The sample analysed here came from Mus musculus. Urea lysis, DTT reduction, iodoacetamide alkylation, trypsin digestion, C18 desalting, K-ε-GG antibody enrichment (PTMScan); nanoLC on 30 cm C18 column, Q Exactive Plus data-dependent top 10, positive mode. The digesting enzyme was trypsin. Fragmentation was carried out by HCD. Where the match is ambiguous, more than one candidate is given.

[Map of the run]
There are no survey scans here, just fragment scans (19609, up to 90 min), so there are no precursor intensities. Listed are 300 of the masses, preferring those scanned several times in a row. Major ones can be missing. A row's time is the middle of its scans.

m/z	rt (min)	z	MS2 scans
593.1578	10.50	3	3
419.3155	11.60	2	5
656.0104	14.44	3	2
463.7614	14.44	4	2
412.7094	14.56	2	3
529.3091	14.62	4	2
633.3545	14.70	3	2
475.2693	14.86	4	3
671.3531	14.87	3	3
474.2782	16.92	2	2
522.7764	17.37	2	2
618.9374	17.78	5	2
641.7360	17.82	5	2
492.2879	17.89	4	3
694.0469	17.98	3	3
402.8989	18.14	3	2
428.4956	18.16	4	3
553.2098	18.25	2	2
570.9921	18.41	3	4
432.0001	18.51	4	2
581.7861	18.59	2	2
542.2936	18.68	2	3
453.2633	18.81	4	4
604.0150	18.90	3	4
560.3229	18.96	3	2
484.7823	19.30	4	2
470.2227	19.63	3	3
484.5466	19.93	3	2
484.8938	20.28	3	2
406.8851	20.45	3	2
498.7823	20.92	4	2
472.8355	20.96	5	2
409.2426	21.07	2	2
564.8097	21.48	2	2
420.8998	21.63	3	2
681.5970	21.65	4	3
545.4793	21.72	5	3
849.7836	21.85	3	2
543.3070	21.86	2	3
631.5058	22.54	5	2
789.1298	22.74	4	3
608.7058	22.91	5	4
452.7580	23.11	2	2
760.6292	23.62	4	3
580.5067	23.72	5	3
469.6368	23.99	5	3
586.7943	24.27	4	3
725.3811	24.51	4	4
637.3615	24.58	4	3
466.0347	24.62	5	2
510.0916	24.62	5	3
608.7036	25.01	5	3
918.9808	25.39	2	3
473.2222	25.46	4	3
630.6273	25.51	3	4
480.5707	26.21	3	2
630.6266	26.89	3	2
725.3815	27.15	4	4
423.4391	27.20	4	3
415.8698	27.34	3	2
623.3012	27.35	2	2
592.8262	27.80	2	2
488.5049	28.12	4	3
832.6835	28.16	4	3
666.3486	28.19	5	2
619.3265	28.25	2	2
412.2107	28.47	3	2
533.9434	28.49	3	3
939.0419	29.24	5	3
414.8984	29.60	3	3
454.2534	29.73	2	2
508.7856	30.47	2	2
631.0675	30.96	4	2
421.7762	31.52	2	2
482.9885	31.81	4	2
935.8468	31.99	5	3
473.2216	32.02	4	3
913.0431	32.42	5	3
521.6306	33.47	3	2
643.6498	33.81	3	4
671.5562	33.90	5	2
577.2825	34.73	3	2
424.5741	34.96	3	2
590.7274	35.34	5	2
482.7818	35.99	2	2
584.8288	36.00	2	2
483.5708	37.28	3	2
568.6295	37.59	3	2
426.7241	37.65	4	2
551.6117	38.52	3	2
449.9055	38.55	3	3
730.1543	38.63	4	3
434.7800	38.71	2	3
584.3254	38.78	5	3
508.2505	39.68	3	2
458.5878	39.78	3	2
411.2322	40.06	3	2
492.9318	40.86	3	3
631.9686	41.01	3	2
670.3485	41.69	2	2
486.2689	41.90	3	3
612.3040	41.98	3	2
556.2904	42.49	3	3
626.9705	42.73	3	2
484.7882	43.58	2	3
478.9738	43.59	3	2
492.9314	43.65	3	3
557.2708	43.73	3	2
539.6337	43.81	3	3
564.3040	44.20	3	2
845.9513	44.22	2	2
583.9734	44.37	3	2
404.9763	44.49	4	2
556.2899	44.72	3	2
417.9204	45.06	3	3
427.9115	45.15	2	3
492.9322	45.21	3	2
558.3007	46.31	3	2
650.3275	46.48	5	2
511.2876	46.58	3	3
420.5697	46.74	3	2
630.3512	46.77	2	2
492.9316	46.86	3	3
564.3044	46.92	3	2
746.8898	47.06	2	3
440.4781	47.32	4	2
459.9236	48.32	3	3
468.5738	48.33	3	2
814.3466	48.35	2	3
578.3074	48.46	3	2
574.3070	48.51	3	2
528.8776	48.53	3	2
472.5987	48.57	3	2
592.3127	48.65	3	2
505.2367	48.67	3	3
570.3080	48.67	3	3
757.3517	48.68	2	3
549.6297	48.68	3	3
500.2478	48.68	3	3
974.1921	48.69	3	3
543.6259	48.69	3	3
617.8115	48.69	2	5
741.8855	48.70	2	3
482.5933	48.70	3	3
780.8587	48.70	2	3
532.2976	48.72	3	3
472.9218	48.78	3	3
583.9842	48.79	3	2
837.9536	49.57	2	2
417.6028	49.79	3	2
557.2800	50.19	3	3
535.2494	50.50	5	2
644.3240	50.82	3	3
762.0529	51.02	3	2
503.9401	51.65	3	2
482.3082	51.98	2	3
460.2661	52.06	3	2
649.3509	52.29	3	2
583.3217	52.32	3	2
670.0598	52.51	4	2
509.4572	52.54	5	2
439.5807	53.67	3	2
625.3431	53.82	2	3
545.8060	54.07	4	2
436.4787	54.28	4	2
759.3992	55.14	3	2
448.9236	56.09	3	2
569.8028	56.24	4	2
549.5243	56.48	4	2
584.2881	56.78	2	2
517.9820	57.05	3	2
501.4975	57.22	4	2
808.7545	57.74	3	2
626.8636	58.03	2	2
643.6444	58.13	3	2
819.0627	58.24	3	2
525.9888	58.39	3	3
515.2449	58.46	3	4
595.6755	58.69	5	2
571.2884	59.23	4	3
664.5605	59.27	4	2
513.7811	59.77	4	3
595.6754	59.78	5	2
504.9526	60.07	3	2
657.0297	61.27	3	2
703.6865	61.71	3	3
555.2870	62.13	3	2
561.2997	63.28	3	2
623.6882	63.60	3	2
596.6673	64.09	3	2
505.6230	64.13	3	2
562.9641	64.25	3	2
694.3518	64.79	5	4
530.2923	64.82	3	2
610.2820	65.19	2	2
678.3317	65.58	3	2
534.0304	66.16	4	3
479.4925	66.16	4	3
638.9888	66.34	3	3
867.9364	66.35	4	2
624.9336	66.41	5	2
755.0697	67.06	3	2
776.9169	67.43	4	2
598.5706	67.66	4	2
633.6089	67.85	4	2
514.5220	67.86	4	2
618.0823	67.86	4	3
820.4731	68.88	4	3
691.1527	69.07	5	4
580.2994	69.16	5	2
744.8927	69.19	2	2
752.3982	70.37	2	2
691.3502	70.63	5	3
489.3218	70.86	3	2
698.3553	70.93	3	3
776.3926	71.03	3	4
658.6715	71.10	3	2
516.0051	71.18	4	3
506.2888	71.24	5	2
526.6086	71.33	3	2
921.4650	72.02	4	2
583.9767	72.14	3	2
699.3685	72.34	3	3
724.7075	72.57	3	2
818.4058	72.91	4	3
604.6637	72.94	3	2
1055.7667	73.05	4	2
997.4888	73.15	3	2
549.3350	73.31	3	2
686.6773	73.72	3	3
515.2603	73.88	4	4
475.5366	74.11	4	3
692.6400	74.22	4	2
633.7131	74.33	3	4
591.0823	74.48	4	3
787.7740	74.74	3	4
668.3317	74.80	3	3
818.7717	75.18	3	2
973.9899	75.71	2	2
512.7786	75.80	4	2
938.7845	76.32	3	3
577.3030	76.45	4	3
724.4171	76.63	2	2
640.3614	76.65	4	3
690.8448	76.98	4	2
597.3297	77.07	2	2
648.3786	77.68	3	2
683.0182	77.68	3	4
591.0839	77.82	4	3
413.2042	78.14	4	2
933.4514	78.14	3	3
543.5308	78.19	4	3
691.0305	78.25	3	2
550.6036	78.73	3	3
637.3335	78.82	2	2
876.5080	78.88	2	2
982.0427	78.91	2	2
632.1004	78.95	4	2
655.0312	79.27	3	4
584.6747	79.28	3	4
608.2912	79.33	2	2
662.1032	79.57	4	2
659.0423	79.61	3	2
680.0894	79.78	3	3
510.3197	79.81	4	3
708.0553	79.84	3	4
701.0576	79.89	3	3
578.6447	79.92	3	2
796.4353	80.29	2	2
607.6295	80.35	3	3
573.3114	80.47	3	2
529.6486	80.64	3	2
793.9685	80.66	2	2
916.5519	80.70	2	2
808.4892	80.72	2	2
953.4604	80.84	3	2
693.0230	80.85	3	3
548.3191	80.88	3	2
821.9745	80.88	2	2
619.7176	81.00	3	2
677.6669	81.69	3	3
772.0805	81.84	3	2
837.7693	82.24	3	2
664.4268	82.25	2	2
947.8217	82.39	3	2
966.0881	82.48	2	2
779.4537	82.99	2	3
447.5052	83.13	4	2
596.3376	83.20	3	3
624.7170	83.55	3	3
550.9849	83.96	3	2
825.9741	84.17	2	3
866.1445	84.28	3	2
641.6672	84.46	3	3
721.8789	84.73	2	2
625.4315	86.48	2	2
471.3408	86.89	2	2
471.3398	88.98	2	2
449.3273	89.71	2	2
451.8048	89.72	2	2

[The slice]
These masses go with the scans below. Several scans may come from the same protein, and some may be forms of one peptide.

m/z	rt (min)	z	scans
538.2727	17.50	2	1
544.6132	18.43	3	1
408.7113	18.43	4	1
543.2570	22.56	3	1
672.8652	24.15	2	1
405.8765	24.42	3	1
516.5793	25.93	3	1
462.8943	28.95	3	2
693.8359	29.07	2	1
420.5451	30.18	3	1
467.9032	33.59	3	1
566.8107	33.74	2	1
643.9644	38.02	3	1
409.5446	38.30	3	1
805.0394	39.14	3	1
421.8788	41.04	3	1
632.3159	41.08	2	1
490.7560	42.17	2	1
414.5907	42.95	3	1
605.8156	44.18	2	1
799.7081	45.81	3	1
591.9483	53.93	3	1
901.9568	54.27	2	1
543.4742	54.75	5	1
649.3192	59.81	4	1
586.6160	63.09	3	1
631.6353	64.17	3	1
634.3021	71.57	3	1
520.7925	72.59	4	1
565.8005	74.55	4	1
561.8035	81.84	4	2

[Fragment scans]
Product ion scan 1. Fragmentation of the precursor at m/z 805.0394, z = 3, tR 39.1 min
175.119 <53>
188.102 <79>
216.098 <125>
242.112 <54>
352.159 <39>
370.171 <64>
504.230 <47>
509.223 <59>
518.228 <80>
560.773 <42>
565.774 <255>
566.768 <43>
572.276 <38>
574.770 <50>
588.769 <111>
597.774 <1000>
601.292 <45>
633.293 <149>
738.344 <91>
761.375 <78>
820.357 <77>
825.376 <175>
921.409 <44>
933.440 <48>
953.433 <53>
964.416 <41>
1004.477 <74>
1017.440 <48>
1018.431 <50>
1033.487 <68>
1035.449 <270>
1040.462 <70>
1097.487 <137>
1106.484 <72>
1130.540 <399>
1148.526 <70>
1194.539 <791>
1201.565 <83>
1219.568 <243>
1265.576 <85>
Peak annotations: 175.12 is y1; 738.34 is y6; 825.38 is y7; 953.43 is y8; 1040.46 is y9; 1097.49 is y10; 1194.54 is y11; 597.77 is y11^2; 1265.58 is y12; 633.29 is y12^2; 216.10 is b2; 572.28 is b5; 964.42 is b9; 1035.45 is b10; 518.23 is b10^2; 1148.53 is b11; 574.77 is b11^2; 1219.57 is b12; 761.38 is y7-CH4SO; 1130.54 is y11-CH4SO; 565.77 is y11-CH4SO^2; 588.77 is y11-H2O^2; 601.29 is y12-CH4SO^2; 1033.49 is y19-H2O^2; 1017.44 is b10-H2O; 509.22 is b10-H2O^2; 1201.57 is b12-H2O; 188.10 is a2; 242.11 is internal PGS; 370.17 is internal PGSQ
Potential peptides:
1. NTGGK[GG]GGDYALAPGSQSSEM[Oxidation]SLR, 0.99
From: H-2 class I histocompatibility antigen, D-B alpha chain (H2-D1, P01899) (or a close relative)

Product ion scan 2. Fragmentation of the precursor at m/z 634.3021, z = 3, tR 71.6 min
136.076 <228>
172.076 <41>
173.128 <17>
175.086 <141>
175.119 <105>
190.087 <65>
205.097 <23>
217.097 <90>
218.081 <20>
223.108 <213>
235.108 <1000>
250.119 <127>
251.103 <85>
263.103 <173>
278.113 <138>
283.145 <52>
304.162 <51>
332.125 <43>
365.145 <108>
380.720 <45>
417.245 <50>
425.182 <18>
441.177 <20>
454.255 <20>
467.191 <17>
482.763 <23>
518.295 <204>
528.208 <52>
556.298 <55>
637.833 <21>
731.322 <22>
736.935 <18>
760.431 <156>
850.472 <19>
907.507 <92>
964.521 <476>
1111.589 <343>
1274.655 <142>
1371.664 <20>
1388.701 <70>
Peak annotations: 175.12 is y1; 304.16 is y2; 417.25 is y3; 518.30 is y4; 760.43 is y5; 380.72 is y5^2; 907.51 is y6; 454.26 is y6^2; 964.52 is y7; 482.76 is y7^2; 1111.59 is y8; 556.30 is y8^2; 1274.66 is y9; 637.83 is y9^2; 1388.70 is y10; 263.10 is b2; 1371.66 is y10-NH3; 332.13 is b3-H2O; 235.11 is a2; 205.10 is internal FG; 223.11 is internal SY-CO; 250.12 is internal YN-CO; 251.10 is internal SY; 278.11 is internal YN; 365.15 is internal SYN; 425.18 is internal NYF; 441.18 is internal YNY; 528.21 is internal SYNY; 136.08 is imm. Y
Potential peptides:
1. DFSYNYFGFK[GG]TLER, 0.99
From: Ribonucleoside-diphosphate reductase large subunit (Rrm1, P07742)

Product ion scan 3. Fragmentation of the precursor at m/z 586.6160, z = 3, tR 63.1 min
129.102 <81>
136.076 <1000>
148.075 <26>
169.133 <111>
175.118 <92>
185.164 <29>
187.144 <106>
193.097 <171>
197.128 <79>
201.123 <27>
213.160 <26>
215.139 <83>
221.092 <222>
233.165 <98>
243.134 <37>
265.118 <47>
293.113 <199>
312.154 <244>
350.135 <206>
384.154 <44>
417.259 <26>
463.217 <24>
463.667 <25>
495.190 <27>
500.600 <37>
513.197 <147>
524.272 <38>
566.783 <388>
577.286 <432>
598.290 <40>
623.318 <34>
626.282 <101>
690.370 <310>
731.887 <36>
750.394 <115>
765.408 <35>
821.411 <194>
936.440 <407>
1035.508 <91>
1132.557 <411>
Peak annotations: 175.12 is y1; 417.26 is y2; 577.29 is y3; 690.37 is y4; 821.41 is y5; 936.44 is y6; 1035.51 is y7; 1132.56 is y8; 566.78 is y8^2; 623.32 is y9^2; 221.09 is b2; 384.15 is b3; 513.20 is b4; 626.28 is b5; 495.19 is b4-H2O; 193.10 is a2; 598.29 is a5; 169.13 is internal PV-CO; 197.13 is internal PV; 215.14 is internal EI-CO; 243.13 is internal EI; 265.12 is internal YE-CO; 293.11 is internal YE; 312.15 is internal PVD; 350.14 is internal GYE; 463.22 is internal GYEI; 136.08 is imm. Y
Potential peptides:
1. YGYEIPVDMLC[Carbamidomethyl]K[GG]R, 0.99
From: Proteasome subunit alpha type-6 (Psma6, Q9QUM9)

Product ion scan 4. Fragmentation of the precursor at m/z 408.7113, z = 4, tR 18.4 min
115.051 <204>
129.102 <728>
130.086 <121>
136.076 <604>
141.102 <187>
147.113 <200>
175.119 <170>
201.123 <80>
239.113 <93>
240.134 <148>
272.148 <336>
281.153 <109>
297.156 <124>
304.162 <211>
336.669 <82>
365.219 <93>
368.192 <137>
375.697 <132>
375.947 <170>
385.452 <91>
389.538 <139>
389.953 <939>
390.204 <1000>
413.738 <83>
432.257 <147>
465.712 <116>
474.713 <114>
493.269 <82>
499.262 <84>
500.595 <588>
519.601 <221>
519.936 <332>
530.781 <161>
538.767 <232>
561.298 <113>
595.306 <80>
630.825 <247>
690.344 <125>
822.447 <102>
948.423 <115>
Peak annotations: 175.12 is y1; 304.16 is y2; 432.26 is y3; 561.30 is y4; 281.15 is y4^2; 690.34 is y5; 948.42 is y7; 474.71 is y7^2; 538.77 is y8^2; 595.31 is y9^2; 630.83 is y10^2; 272.15 is y4-H2O^2; 336.67 is y5-H2O^2; 465.71 is y7-H2O^2
Potential peptides:
1. EK[GG]ALKEEEEKER, 0.99
From: Ribonucleoside-diphosphate reductase large subunit (Rrm1, P07742)

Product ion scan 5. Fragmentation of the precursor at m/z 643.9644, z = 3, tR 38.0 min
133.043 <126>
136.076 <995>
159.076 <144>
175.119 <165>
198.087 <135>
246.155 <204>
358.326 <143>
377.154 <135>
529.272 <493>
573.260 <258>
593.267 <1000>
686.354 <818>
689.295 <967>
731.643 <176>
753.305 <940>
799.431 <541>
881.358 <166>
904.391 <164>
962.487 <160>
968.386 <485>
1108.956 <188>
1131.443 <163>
Peak annotations: 175.12 is y1; 593.27 is y5; 753.31 is y6; 377.15 is y6^2; 881.36 is y7; 968.39 is y8; 1131.44 is y9; 159.08 is b2; 573.26 is b5; 686.35 is b6; 799.43 is b7; 962.49 is b8; 529.27 is y5-CH4SO; 904.39 is y8-CH4SO; 689.30 is b12-NH3^2; 133.04 is imm. C(cam); 136.08 is imm. Y
Potential peptides:
1. TGDGK[GG]ILYSQC[Carbamidomethyl]GDVM[Oxidation]R, 0.99
From: Myosin light polypeptide 6 (Myl6, Q60605)

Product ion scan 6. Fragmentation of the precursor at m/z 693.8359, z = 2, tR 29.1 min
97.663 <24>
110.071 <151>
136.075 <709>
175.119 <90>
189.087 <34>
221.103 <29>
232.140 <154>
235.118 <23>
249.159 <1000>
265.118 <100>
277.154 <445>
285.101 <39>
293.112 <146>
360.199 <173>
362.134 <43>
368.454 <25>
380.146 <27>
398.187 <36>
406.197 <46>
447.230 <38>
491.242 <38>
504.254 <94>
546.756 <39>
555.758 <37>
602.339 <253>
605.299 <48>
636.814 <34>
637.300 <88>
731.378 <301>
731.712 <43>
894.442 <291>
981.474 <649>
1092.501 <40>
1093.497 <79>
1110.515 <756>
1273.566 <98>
Peak annotations: 175.12 is y1; 232.14 is y2; 360.20 is y3; 602.34 is y4; 731.38 is y5; 894.44 is y6; 981.47 is y7; 491.24 is y7^2; 1110.52 is y8; 555.76 is y8^2; 277.15 is b2; 406.20 is b3; 1092.50 is y8-H2O; 1093.50 is y8-NH3; 546.76 is y8-H2O^2; 249.16 is a2; 265.12 is internal YE-CO; 293.11 is internal YE; 362.13 is internal YES-H2O; 380.15 is internal YES; 136.08 is imm. Y
Potential peptides:
1. LYESYEK[GG]QGR, 0.99
From: Ribonucleoside-diphosphate reductase large subunit (Rrm1, P07742)

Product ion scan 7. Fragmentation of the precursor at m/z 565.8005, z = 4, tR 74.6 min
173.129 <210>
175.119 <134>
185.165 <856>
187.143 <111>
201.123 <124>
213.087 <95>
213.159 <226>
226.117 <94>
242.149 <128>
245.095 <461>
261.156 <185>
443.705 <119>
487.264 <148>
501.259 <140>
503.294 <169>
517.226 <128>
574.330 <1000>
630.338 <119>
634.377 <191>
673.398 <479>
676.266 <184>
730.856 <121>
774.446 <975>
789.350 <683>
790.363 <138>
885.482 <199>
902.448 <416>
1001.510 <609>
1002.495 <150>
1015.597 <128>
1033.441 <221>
Peak annotations: 261.16 is y2; 503.29 is y3; 574.33 is y4; 673.40 is y5; 774.45 is y6; 1015.60 is y8; 630.34 is y10^2; 213.16 is b2; 1001.51 is b8; 501.26 is b8^2; 885.48 is y7-NH3; 185.17 is a2; 173.13 is internal TV-CO; 201.12 is internal TV; 242.15 is internal LQ; 245.10 is internal PM[Oxidation]
Potential peptides:
1. VLDFEHFLPM[Oxidation]LQTVAK[GG]NK, 0.90
From: Myosin light polypeptide 6 (Myl6, Q60605)

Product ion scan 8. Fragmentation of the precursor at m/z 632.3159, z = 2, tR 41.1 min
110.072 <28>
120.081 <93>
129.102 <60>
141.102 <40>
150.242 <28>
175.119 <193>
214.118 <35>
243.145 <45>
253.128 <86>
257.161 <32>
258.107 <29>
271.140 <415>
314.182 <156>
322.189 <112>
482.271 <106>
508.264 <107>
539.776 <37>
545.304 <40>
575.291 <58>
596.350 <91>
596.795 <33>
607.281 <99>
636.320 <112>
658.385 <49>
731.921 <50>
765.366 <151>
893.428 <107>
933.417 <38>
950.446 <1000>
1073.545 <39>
Peak annotations: 175.12 is y1; 322.19 is y2; 508.26 is y3; 636.32 is y4; 765.37 is y5; 893.43 is y6; 950.45 is y7; 596.80 is y8^2; 314.18 is b2; 933.42 is y7-NH3; 258.11 is internal QE; 120.08 is imm. F
Potential peptides:
1. AK[GG]GQEQWFR, 0.99
From: H-2 class I histocompatibility antigen, D-B alpha chain (H2-D1, P01899) (or a close relative)

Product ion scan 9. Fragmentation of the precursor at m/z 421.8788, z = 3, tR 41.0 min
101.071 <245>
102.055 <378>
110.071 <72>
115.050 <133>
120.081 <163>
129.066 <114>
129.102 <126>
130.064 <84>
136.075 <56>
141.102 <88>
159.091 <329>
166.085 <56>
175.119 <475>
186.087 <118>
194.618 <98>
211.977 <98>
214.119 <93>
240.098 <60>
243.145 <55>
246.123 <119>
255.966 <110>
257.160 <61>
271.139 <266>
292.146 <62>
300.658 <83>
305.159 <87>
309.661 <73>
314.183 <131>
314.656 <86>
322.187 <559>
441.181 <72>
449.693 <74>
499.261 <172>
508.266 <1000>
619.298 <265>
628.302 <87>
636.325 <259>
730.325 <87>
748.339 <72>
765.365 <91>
Same neutral mass as scan 8, at another charge and at about the same time. Recurring here: that scan's b2, y1, y2, y3, y4 and y5.
Peak annotations: 175.12 is y1; 322.19 is y2; 508.27 is y3; 636.33 is y4; 765.37 is y5; 314.18 is b2; 499.26 is b4; 628.30 is b5; 314.66 is b5^2; 305.16 is y2-NH3; 246.12 is y3-NH3^2; 619.30 is y4-NH3; 748.34 is y5-NH3; 186.09 is internal GQ; 101.07 is imm. Q; 102.06 is imm. E; 120.08 is imm. F; 159.09 is imm. W
Potential peptides:
1. AK[GG]GQEQWFR, 0.99
From: H-2 class I histocompatibility antigen, D-B alpha chain (H2-D1, P01899) (or a close relative)

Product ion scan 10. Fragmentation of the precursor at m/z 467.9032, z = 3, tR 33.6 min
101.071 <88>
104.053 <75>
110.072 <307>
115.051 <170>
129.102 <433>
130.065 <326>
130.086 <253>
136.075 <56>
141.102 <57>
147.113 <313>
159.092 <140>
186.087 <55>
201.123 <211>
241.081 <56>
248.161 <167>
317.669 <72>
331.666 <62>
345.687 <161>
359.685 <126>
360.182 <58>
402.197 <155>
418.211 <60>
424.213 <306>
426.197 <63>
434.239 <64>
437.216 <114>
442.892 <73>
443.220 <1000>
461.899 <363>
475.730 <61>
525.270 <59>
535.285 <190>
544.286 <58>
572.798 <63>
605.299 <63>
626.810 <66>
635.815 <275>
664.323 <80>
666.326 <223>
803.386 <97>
Peak annotations: 147.11 is y1; 248.16 is y2; 434.24 is y3; 535.29 is y4; 666.33 is y5; 803.39 is y6; 402.20 is y6^2; 572.80 is y8^2; 129.10 is y1-H2O; 130.09 is y1-NH3; 443.22 is y7-NH3^2; 241.08 is b2-NH3; 359.69 is b5-H2O^2; 475.73 is b7-H2O^2; 101.07 is a1; 461.90 is p-H2O^3; 104.05 is imm. M; 110.07 is imm. H; 159.09 is imm. W
Potential peptides:
1. QEK[GG]VHMTWTK, 0.99
From: Solute carrier family 12 member 6 (Slc12a6, Q924N4)

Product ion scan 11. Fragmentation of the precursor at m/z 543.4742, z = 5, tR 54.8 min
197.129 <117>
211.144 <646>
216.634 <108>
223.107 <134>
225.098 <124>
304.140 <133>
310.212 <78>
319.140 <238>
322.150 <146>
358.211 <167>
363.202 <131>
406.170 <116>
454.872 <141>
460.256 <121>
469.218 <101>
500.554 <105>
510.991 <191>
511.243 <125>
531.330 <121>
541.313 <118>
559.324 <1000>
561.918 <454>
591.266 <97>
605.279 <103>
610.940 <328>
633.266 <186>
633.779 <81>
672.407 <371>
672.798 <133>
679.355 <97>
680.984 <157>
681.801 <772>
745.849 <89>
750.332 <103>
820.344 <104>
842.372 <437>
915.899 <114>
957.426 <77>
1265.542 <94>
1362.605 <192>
Peak annotations: none made
Potential peptides: no reliable match

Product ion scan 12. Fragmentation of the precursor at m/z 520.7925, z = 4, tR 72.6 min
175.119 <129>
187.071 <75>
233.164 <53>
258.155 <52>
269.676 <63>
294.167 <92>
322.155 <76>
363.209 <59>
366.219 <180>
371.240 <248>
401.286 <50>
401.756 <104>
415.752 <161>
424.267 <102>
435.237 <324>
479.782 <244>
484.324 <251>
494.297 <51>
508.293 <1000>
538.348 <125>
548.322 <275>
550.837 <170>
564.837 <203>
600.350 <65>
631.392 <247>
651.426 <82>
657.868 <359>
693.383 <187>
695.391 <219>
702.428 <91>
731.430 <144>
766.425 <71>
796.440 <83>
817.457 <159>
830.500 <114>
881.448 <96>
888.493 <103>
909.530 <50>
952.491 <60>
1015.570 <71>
Peak annotations: 175.12 is y1; 322.16 is y2; 435.24 is y3; 548.32 is y4; 695.39 is y5; 766.43 is y6; 881.45 is y7; 952.49 is y8; 294.17 is b2; 731.43 is b7; 366.22 is b7^2; 830.50 is b8; 415.75 is b8^2; 479.78 is b9^2; 1015.57 is b10; 508.29 is b10^2; 564.84 is b11^2; 600.35 is b12^2; 657.87 is b13^2; 693.38 is b14^2; 258.16 is y2-CH4SO; 371.24 is y3-CH4SO; 484.32 is y4-CH4SO; 631.39 is y5-CH4SO; 702.43 is y6-CH4SO; 817.46 is y7-CH4SO; 888.49 is y8-CH4SO; 187.07 is internal AD; 424.27 is internal RPIG
Potential peptides:
1. HRPIGIGVQGLADAFILM[Oxidation]R, 0.99
From: Ribonucleoside-diphosphate reductase large subunit (Rrm1, P07742)

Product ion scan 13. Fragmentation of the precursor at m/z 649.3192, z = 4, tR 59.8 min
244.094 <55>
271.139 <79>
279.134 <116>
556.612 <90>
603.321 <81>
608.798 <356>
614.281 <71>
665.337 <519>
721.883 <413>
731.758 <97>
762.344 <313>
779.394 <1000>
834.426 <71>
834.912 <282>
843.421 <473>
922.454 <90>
Peak annotations: 603.32 is y5; 608.80 is y10^2; 665.34 is y11^2; 721.88 is y12^2; 779.39 is y13^2; 843.42 is y14^2; 762.34 is b6; 834.43 is y14-H2O^2; 834.91 is y14-NH3^2; 244.09 is internal QD
Potential peptides:
1. VK[GG]SM[Oxidation]EGFQDLLNMRPDQSNVR, 0.90
From: Solute carrier family 12 member 6 (Slc12a6, Q924N4)

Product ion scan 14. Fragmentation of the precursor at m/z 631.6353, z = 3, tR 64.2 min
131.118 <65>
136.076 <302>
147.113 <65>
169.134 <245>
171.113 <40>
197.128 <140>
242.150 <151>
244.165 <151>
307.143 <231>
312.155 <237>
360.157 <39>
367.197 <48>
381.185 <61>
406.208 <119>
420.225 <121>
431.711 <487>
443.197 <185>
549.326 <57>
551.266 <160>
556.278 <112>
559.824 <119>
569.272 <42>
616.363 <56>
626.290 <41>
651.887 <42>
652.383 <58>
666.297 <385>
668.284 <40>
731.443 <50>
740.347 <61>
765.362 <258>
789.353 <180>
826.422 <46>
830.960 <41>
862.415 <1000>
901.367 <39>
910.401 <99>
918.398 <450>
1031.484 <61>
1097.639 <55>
Peak annotations: 147.11 is y1; 307.14 is y2; 420.23 is y3; 551.27 is y4; 666.30 is y5; 765.36 is y6; 862.42 is y7; 431.71 is y7^2; 406.21 is b2; 569.27 is b3; 626.29 is b4; 789.35 is b5; 918.40 is b6; 1031.48 is b7; 901.37 is b6-NH3; 169.13 is internal PV-CO; 197.13 is internal PV; 312.16 is internal PVD; 360.16 is internal DML; 443.20 is internal PVDM; 556.28 is internal PVDML; 136.08 is imm. Y
Potential peptides:
1. YK[GG]YGYEIPVDMLC[Carbamidomethyl]K, 0.99
From: Proteasome subunit alpha type-6 (Psma6, Q9QUM9)

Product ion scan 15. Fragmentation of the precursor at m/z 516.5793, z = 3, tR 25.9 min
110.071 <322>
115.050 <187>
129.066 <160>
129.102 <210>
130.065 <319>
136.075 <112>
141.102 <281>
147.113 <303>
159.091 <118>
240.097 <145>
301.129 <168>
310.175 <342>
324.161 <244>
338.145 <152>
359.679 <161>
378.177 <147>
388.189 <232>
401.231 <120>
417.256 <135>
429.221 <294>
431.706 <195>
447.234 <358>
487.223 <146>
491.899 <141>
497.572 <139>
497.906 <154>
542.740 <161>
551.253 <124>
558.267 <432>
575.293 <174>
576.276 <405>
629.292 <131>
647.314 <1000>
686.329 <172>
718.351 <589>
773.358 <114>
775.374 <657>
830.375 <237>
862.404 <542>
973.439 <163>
Peak annotations: 147.11 is y1; 310.18 is y2; 447.23 is y3; 576.28 is y4; 647.31 is y5; 324.16 is y5^2; 718.35 is y6; 359.68 is y6^2; 775.37 is y7; 388.19 is y7^2; 862.40 is y8; 431.71 is y8^2; 429.22 is b2; 558.27 is b3; 686.33 is b4; 773.36 is b5; 830.38 is b6; 551.25 is b9^2; 129.10 is y1-H2O; 973.44 is y9-NH3; 487.22 is y9-NH3^2; 378.18 is b5-H2O^2; 542.74 is b9-NH3^2; 401.23 is a2; 129.07 is internal GA; 301.13 is internal HY; 338.15 is internal AEH; 110.07 is imm. H; 136.08 is imm. Y; 159.09 is imm. W
Potential peptides:
1. K[GG]WEQSGAAEHYK, 0.99
From: H-2 class I histocompatibility antigen, D-B alpha chain (H2-D1, P01899)

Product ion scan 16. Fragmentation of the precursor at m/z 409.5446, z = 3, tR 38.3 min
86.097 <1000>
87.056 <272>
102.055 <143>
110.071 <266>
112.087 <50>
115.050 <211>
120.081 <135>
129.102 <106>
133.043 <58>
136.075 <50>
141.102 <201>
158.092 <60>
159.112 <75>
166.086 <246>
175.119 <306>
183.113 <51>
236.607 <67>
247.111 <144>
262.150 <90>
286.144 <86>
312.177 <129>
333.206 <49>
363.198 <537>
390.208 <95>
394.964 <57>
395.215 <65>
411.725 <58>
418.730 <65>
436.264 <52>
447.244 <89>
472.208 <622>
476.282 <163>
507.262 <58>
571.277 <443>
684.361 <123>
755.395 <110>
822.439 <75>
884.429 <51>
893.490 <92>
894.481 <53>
Peak annotations: 175.12 is y1; 262.15 is y2; 363.20 is y3; 476.28 is y4; 247.11 is b2; 158.09 is y1-NH3; 183.11 is b2-CH4SO; 86.10 is imm. L/I; 112.09 is imm. R-NH3; 120.08 is imm. F
Potential peptides:
1. VM[Oxidation]FDK[GG]ITSR, 0.99
From: Ribonucleoside-diphosphate reductase large subunit (Rrm1, P07742)

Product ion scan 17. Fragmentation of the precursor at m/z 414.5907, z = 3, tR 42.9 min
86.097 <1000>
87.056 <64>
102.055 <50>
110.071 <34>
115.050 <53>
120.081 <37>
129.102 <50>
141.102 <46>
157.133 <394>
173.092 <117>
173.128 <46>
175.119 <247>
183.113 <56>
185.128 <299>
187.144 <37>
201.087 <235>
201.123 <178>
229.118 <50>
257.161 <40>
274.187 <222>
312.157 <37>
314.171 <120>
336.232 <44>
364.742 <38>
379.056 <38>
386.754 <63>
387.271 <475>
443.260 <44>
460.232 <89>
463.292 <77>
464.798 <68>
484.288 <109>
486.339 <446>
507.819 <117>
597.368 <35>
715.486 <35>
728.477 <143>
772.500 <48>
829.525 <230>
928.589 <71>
Peak annotations: 175.12 is y1; 274.19 is y2; 387.27 is y3; 486.34 is y4; 728.48 is y5; 364.74 is y5^2; 829.53 is y6; 928.59 is y7; 464.80 is y7^2; 185.13 is b2; 314.17 is b3; 257.16 is y2-NH3; 157.13 is a2; 173.09 is internal AE-CO; 173.13 is internal VT-CO; 183.11 is internal VT-H2O; 201.09 is internal AE; 201.12 is internal VT; 229.12 is internal EV; 443.26 is internal VTK[GG]; 86.10 is imm. L/I; 102.06 is imm. E
Potential peptides:
1. LAEVTK[GG]VIVR, 0.99
From: Ribonucleoside-diphosphate reductase large subunit (Rrm1, P07742)

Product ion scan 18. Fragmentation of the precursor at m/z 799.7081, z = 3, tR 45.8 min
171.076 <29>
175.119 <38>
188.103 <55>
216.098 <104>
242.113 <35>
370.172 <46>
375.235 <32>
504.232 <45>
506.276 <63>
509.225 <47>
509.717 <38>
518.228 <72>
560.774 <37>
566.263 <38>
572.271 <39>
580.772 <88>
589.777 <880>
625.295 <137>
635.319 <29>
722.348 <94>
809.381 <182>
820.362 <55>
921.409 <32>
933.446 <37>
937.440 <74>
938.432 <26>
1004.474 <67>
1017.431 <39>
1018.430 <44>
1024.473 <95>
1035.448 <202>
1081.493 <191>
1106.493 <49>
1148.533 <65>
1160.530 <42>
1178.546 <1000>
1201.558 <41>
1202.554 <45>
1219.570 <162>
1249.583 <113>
Relative to scan 1, this peptide measures about 15.99 Da lighter. Recurring here: that scan's b2, b10, b10^2, b11, b12 and y1. Moved by the same mass: that scan's y6 to 722.35, y7 to 809.38, y8 to 937.44, y9 to 1024.47, y10 to 1081.49.
Peak annotations: 175.12 is y1; 375.24 is y3; 506.28 is y4; 635.32 is y5; 722.35 is y6; 809.38 is y7; 937.44 is y8; 1024.47 is y9; 1081.49 is y10; 1178.55 is y11; 589.78 is y11^2; 1249.58 is y12; 625.30 is y12^2; 216.10 is b2; 1035.45 is b10; 518.23 is b10^2; 1148.53 is b11; 1219.57 is b12; 504.23 is y9-NH3^2; 1160.53 is y11-H2O; 580.77 is y11-H2O^2; 1017.43 is b10-H2O; 1018.43 is b10-NH3; 509.23 is b10-H2O^2; 509.72 is b10-NH3^2; 1201.56 is b12-H2O; 188.10 is a2; 242.11 is internal PGS; 370.17 is internal PGSQ; 1202.55 is b12-H2O iso1
Potential peptides:
1. NTGGK[GG]GGDYALAPGSQSSEMSLR, 0.99
From: H-2 class I histocompatibility antigen, D-B alpha chain (H2-D1, P01899) (or a close relative)

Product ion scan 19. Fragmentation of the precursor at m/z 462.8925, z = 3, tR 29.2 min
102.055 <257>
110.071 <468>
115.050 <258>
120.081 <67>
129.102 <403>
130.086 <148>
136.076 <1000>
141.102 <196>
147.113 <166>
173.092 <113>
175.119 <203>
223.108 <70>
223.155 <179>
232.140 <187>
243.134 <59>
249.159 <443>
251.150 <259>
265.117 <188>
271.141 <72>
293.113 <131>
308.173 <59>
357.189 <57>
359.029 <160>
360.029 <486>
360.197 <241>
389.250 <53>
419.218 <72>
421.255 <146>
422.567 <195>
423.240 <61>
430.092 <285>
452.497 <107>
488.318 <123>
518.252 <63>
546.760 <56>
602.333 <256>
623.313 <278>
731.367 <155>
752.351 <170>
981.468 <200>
Same neutral mass as scan 6, at another charge and at about the same time. The peaks in common include that scan's y1, y2, y3, y4, y5 and y7.
Peak annotations: 175.12 is y1; 232.14 is y2; 360.20 is y3; 602.33 is y4; 731.37 is y5; 981.47 is y7; 357.19 is y5-H2O^2; 546.76 is y8-H2O^2; 249.16 is a2; 102.06 is imm. E; 136.08 is imm. Y
Potential peptides:
1. LYESYEK[GG]QGR, 0.99
From: Ribonucleoside-diphosphate reductase large subunit (Rrm1, P07742)

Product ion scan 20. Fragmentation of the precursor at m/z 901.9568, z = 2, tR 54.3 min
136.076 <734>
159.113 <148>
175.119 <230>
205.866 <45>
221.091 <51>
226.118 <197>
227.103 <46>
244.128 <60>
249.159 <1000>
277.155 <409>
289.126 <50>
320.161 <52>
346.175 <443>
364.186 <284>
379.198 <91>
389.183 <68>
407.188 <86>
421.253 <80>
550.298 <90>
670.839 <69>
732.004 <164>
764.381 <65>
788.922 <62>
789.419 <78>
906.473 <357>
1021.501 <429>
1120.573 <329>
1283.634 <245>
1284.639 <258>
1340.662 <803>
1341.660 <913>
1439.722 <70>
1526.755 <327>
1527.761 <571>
Peak annotations: 175.12 is y1; 421.25 is y3; 550.30 is y4; 906.47 is y6; 1021.50 is y7; 1120.57 is y8; 1283.63 is y9; 1340.66 is y10; 670.84 is y10^2; 1439.72 is y11; 1526.76 is y12; 277.16 is b2; 364.19 is b3; 346.18 is b3-H2O; 249.16 is a2; 221.09 is internal GY; 226.12 is internal SVG-H2O; 244.13 is internal SVG; 320.16 is internal VGY; 136.08 is imm. Y; 1284.64 is y9 iso1; 1341.66 is y10 iso1; 1527.76 is y12 iso1
Potential peptides:
1. YISVGYVDNK[GG]EFVR, 0.99
From: H-2 class I histocompatibility antigen, D-B alpha chain (H2-D1, P01899) (or a close relative)

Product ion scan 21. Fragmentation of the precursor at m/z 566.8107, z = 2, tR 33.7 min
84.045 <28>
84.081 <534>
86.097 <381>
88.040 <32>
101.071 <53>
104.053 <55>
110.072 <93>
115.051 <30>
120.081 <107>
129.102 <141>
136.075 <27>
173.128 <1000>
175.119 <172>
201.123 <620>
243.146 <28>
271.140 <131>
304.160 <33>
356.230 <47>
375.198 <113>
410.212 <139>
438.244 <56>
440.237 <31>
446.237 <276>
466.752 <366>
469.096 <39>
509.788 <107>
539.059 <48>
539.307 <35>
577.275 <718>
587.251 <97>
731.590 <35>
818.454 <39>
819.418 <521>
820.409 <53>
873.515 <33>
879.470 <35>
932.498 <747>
Peak annotations: 175.12 is y1; 304.16 is y2; 375.20 is y3; 446.24 is y4; 577.28 is y5; 819.42 is y6; 410.21 is y6^2; 932.50 is y7; 466.75 is y7^2; 201.12 is b2; 173.13 is a2; 356.23 is internal LK[GG]; 84.05 is imm. E-H2O; 86.10 is imm. L/I; 104.05 is imm. M
Potential peptides:
1. TVLK[GG]MAAER, 0.99
From: Ribonucleoside-diphosphate reductase large subunit (Rrm1, P07742)

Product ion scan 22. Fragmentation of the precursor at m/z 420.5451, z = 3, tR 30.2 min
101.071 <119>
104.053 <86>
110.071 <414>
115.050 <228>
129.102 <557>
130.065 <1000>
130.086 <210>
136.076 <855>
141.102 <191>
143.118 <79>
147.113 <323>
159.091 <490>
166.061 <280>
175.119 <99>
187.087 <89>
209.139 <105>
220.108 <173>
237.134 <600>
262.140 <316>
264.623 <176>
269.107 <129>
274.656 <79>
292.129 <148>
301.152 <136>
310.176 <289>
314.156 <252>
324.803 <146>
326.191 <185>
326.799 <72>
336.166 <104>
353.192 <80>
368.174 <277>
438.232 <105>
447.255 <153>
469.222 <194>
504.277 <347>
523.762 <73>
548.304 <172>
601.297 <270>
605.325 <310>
Peak annotations: 147.11 is y1; 262.14 is y2; 504.28 is y3; 605.33 is y4; 237.13 is b2; 368.17 is b3; 469.22 is b4; 129.10 is y1-H2O; 130.09 is y1-NH3; 209.14 is a2; 104.05 is imm. M; 110.07 is imm. H; 159.09 is imm. W
Potential peptides:
1. VHMTWTK[GG]DK, 0.99
From: Solute carrier family 12 member 6 (Slc12a6, Q924N4)

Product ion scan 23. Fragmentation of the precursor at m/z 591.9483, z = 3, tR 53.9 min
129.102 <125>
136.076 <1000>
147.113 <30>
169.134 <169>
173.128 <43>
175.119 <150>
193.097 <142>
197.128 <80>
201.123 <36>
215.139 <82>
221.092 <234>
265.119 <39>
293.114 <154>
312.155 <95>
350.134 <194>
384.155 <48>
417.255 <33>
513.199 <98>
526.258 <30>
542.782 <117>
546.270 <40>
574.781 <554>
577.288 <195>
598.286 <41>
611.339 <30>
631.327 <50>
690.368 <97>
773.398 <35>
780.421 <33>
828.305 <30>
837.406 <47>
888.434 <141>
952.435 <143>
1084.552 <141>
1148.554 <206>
Against scan 3, this peptide measures about 16.00 Da heavier. Recurring here: scan 3's b2, b3, b4, y1, y2, y3 and y4. Shifted by that mass, divided by the ion's charge: that scan's y5 to 837.41, y6 to 952.44, y8 to 1148.55, y8^2 to 574.78, y9^2 to 631.33.
Peak annotations: 175.12 is y1; 417.26 is y2; 577.29 is y3; 690.37 is y4; 837.41 is y5; 952.44 is y6; 526.26 is y7^2; 1148.55 is y8; 574.78 is y8^2; 631.33 is y9^2; 221.09 is b2; 384.16 is b3; 513.20 is b4; 888.43 is y6-CH4SO; 1084.55 is y8-CH4SO; 542.78 is y8-CH4SO^2; 193.10 is a2; 169.13 is internal PV-CO; 197.13 is internal PV; 265.12 is internal YE-CO; 293.11 is internal YE; 312.16 is internal PVD; 350.13 is internal GYE; 136.08 is imm. Y
Potential peptides:
1. YGYEIPVDM[Oxidation]LC[Carbamidomethyl]K[GG]R, 0.99
From: Proteasome subunit alpha type-6 (Psma6, Q9QUM9)

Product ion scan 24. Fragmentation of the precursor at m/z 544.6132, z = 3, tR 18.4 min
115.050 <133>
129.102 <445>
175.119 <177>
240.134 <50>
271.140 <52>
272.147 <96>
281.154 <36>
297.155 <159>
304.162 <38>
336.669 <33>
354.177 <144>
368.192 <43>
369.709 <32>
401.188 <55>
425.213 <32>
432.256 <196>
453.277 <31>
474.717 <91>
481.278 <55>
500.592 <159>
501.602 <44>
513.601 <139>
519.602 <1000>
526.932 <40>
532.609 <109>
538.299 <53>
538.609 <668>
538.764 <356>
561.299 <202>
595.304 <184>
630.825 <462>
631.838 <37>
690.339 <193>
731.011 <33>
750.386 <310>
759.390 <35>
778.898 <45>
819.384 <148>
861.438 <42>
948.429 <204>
The same neutral mass as scan 4, in a different charge state and at about the same time. Recurring here: scan 4's y4, y4^2, y5, y7, y7^2, y8^2, y9^2 and y10^2.
Peak annotations: 175.12 is y1; 304.16 is y2; 432.26 is y3; 561.30 is y4; 281.15 is y4^2; 690.34 is y5; 819.38 is y6; 948.43 is y7; 474.72 is y7^2; 538.76 is y8^2; 595.30 is y9^2; 630.83 is y10^2; 501.60 is y11^3; 272.15 is y4-H2O^2; 336.67 is y5-H2O^2; 401.19 is y6-H2O^2; 354.18 is b2-H2O; 425.21 is b3-H2O; 538.30 is b4-H2O; 538.61 is p-H2O^3
Potential peptides:
1. EK[GG]ALKEEEEKER, 0.99
From: Ribonucleoside-diphosphate reductase large subunit (Rrm1, P07742)

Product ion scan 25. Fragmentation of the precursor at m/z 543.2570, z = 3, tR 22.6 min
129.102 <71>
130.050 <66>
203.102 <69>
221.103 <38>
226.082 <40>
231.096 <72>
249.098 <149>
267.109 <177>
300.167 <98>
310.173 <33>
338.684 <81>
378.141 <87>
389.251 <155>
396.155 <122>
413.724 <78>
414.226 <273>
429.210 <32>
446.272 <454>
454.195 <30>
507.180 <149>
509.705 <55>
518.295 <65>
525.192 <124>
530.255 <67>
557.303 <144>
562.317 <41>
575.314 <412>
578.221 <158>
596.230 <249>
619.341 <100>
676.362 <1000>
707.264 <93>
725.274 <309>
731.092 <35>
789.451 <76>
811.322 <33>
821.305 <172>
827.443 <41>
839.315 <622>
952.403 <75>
Peak annotations: 389.25 is y2; 446.27 is y3; 575.31 is y4; 676.36 is y5; 338.68 is y5^2; 789.45 is y6; 267.11 is b2; 396.16 is b3; 525.19 is b4; 596.23 is b5; 725.27 is b6; 839.32 is b7; 952.40 is b8; 129.10 is y1-H2O; 557.30 is y4-H2O; 249.10 is b2-H2O; 378.14 is b3-H2O; 507.18 is b4-H2O; 578.22 is b5-H2O; 707.26 is b6-H2O; 821.31 is b7-H2O; 811.32 is a7; 203.10 is internal TE-CO; 231.10 is internal TE; 300.17 is internal GK[GG]; 429.21 is internal EGK[GG]; 530.26 is internal TEGK[GG]
Potential peptides:
1. EHEEAENITEGK[GG]K, 0.98
From: Solute carrier family 12 member 6 (Slc12a6, Q924N4)

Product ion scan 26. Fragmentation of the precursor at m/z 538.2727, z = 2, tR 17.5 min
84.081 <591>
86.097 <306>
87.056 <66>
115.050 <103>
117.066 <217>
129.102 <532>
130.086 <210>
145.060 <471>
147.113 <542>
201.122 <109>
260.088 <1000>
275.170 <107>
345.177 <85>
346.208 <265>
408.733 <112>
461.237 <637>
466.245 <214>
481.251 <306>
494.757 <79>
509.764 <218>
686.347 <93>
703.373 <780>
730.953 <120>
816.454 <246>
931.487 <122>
Peak annotations: 147.11 is y1; 275.17 is y2; 346.21 is y3; 461.24 is y4; 703.37 is y5; 816.45 is y6; 408.73 is y6^2; 931.49 is y7; 466.25 is y7^2; 494.76 is y8^2; 145.06 is b2; 260.09 is b3; 129.10 is y1-H2O; 130.09 is y1-NH3; 686.35 is y5-NH3; 117.07 is a2; 84.08 is imm. K-NH3; 86.10 is imm. L/I
Potential peptides:
1. SGDLK[GG]DAQK, 0.99
From: Solute carrier family 12 member 6 (Slc12a6, Q924N4) (or a close relative)

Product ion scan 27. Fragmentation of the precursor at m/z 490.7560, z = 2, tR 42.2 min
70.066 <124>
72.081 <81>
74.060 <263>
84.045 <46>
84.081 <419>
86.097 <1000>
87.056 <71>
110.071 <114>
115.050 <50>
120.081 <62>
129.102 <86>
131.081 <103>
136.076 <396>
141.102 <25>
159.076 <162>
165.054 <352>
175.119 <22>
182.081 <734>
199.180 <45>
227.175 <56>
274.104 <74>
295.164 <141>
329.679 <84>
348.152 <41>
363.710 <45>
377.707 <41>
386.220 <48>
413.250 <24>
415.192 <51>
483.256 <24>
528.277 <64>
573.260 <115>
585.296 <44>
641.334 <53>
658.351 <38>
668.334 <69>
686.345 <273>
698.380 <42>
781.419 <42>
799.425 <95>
Relative to scan 5, the neutral mass is about 949.37 Da lighter. The peaks in common include that scan's b2, b5, b6 and b7.
Peak annotations: 182.08 is y1; 295.16 is y2; 159.08 is b2; 274.10 is b3; 573.26 is b5; 686.35 is b6; 799.43 is b7; 668.33 is b6-H2O; 781.42 is b7-H2O; 74.06 is a1; 131.08 is a2; 658.35 is a6; 199.18 is internal IL-CO; 227.18 is internal IL; 413.25 is internal GK[GG]I; 415.19 is internal DGK[GG]; 528.28 is internal DGK[GG]I; 86.10 is imm. L/I; 136.08 is imm. Y
Potential peptides:
1. TGDGK[GG]ILY, 0.99
From: Myosin light polypeptide 6 (Myl6, Q60605)

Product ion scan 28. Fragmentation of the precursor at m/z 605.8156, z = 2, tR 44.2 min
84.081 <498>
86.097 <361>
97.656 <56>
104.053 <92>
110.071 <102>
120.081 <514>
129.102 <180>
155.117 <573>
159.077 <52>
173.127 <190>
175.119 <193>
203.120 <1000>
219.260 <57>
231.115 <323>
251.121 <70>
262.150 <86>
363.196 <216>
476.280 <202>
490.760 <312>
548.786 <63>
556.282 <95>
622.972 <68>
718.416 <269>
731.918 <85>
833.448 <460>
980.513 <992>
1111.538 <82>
Against scan 16, this peptide measures about 16.00 Da lighter. Recurring here: scan 16's y1, y2, y3 and y4. Shifted by that mass: that scan's b2 to 231.12.
Peak annotations: 175.12 is y1; 262.15 is y2; 363.20 is y3; 476.28 is y4; 718.42 is y5; 833.45 is y6; 980.51 is y7; 490.76 is y7^2; 1111.54 is y8; 556.28 is y8^2; 231.12 is b2; 203.12 is a2; 86.10 is imm. L/I; 104.05 is imm. M; 120.08 is imm. F
Potential peptides:
1. VMFDK[GG]ITSR, 0.99
From: Ribonucleoside-diphosphate reductase large subunit (Rrm1, P07742)

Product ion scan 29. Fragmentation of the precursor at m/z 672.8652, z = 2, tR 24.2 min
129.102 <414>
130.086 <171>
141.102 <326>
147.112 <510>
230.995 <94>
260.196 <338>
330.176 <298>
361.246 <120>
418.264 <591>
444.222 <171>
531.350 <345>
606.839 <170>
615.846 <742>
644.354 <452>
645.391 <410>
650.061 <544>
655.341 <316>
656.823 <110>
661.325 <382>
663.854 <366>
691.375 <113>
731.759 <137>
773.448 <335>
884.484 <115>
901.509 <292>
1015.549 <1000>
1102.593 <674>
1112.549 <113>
Peak annotations: 147.11 is y1; 260.20 is y2; 361.25 is y3; 418.26 is y4; 531.35 is y5; 645.39 is y6; 773.45 is y7; 901.51 is y8; 1015.55 is y9; 1102.59 is y10; 330.18 is b2; 444.22 is b3; 129.10 is y1-H2O; 130.09 is y1-NH3; 884.48 is y8-NH3; 663.85 is p-H2O^2
Potential peptides:
1. K[GG]SNQQNLGTIK, 0.99
From: Ribonucleoside-diphosphate reductase large subunit (Rrm1, P07742)

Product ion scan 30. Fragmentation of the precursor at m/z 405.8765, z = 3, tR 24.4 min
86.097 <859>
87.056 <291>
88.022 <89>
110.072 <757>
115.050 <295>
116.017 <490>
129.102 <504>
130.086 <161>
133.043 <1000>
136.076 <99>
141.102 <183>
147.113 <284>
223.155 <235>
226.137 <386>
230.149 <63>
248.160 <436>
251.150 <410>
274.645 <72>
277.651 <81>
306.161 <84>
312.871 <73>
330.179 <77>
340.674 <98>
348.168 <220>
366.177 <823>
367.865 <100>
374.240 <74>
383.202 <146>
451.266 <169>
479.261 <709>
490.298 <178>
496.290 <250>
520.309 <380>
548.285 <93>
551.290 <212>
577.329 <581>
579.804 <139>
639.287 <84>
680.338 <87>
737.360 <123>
Peak annotations: 147.11 is y1; 248.16 is y2; 490.30 is y3; 577.33 is y4; 737.36 is y5; 251.15 is b2; 366.18 is b3; 479.26 is b4; 639.29 is b5; 129.10 is y1-H2O; 130.09 is y1-NH3; 230.15 is y2-H2O; 348.17 is b3-H2O; 223.16 is a2; 451.27 is a4; 330.18 is internal SK[GG]; 86.10 is imm. L/I; 110.07 is imm. H; 133.04 is imm. C(cam)
Potential peptides:
1. HLDIC[Carbamidomethyl]SK[GG]TK, 0.99
From: Solute carrier family 12 member 6 (Slc12a6, Q924N4)

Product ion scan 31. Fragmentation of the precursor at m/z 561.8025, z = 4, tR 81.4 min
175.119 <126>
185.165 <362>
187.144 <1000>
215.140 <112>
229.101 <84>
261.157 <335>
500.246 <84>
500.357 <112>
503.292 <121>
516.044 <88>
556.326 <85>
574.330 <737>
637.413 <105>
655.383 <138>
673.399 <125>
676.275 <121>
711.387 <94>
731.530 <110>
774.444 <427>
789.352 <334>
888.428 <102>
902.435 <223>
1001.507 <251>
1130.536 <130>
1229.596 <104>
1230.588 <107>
Compared with scan 7, the neutral mass is about 15.99 Da lighter. The peaks in common include scan 7's b8, y2, y3, y4, y5 and y6.
Peak annotations: 261.16 is y2; 503.29 is y3; 574.33 is y4; 673.40 is y5; 774.44 is y6; 888.43 is b7; 1001.51 is b8; 1229.60 is b10; 185.17 is a2; 229.10 is internal PM
Potential peptides:
1. VLDFEHFLPMLQTVAK[GG]NK, 0.90
From: Myosin light polypeptide 6 (Myl6, Q60605)

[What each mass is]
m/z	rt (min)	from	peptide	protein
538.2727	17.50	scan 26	SGDLK[GG]DAQK	Slc12a6 (or a close relative)
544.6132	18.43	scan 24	EK[GG]ALKEEEEKER	Rrm1
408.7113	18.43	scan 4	EK[GG]ALKEEEEKER	Rrm1
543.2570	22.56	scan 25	EHEEAENITEGK[GG]K	Slc12a6
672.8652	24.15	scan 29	K[GG]SNQQNLGTIK	Rrm1
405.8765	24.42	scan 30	HLDIC[Carbamidomethyl]SK[GG]TK	Slc12a6
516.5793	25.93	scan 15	K[GG]WEQSGAAEHYK	H2-D1
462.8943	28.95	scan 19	LYESYEK[GG]QGR	Rrm1
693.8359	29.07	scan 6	LYESYEK[GG]QGR	Rrm1
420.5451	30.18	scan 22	VHMTWTK[GG]DK	Slc12a6
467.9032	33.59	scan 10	QEK[GG]VHMTWTK	Slc12a6
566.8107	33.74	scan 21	TVLK[GG]MAAER	Rrm1
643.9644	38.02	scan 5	TGDGK[GG]ILYSQC[Carbamidomethyl]GDVM[Oxidation]R	Myl6
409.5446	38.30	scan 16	VM[Oxidation]FDK[GG]ITSR	Rrm1
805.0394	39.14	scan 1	NTGGK[GG]GGDYALAPGSQSSEM[Oxidation]SLR	H2-D1 (or a close relative)
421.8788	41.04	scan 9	AK[GG]GQEQWFR	H2-D1 (or a close relative)
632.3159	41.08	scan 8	AK[GG]GQEQWFR	H2-D1 (or a close relative)
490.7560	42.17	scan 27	TGDGK[GG]ILY	Myl6
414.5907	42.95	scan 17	LAEVTK[GG]VIVR	Rrm1
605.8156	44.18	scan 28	VMFDK[GG]ITSR	Rrm1
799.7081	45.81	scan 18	NTGGK[GG]GGDYALAPGSQSSEMSLR	H2-D1 (or a close relative)
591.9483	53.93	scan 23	YGYEIPVDM[Oxidation]LC[Carbamidomethyl]K[GG]R	Psma6
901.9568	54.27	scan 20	YISVGYVDNK[GG]EFVR	H2-D1 (or a close relative)
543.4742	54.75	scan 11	no label	-
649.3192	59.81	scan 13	VK[GG]SM[Oxidation]EGFQDLLNMRPDQSNVR	Slc12a6
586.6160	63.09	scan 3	YGYEIPVDMLC[Carbamidomethyl]K[GG]R	Psma6
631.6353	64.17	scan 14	YK[GG]YGYEIPVDMLC[Carbamidomethyl]K	Psma6
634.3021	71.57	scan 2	DFSYNYFGFK[GG]TLER	Rrm1
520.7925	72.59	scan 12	HRPIGIGVQGLADAFILM[Oxidation]R	Rrm1
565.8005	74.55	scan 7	VLDFEHFLPM[Oxidation]LQTVAK[GG]NK	Myl6
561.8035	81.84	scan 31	VLDFEHFLPMLQTVAK[GG]NK	Myl6

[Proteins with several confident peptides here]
- Scans 1, 8, 9, 15, 18 and 20: 4 peptides of H-2 class I histocompatibility antigen, D-B alpha chain (H2-D1, P01899). These scans cover residues 46-59, 91-99, 170-181 and 336-358 of its 362 residues. 3 of the peptides could also come from a close relative.
- Scans 2, 4, 6, 12, 16, 17, 19, 21, 24, 28 and 29: 8 peptides of Ribonucleoside-diphosphate reductase large subunit (Rrm1, P07742). These scans cover residues 13-21, 140-153, 370-379, 414-424, 466-475, 498-516, 690-698 and 761-772 of its 792 residues.
- Scans 3, 14 and 23: 2 peptides of Proteasome subunit alpha type-6 (Psma6, Q9QUM9). These scans cover residues 103-117 of its 246 residues.
- Scans 5, 7, 27 and 31: 3 peptides of Myosin light polypeptide 6 (Myl6, Q60605). These scans cover residues 22-37 and 64-81 of its 151 residues.
- Scans 10, 13, 22, 25, 26 and 30: 6 peptides of Solute carrier family 12 member 6 (Slc12a6, Q924N4). These scans cover residues 165-177, 386-394, 506-514, 1042-1053 and 1062-1082 of its 1150 residues. 1 of the peptides could also come from a close relative.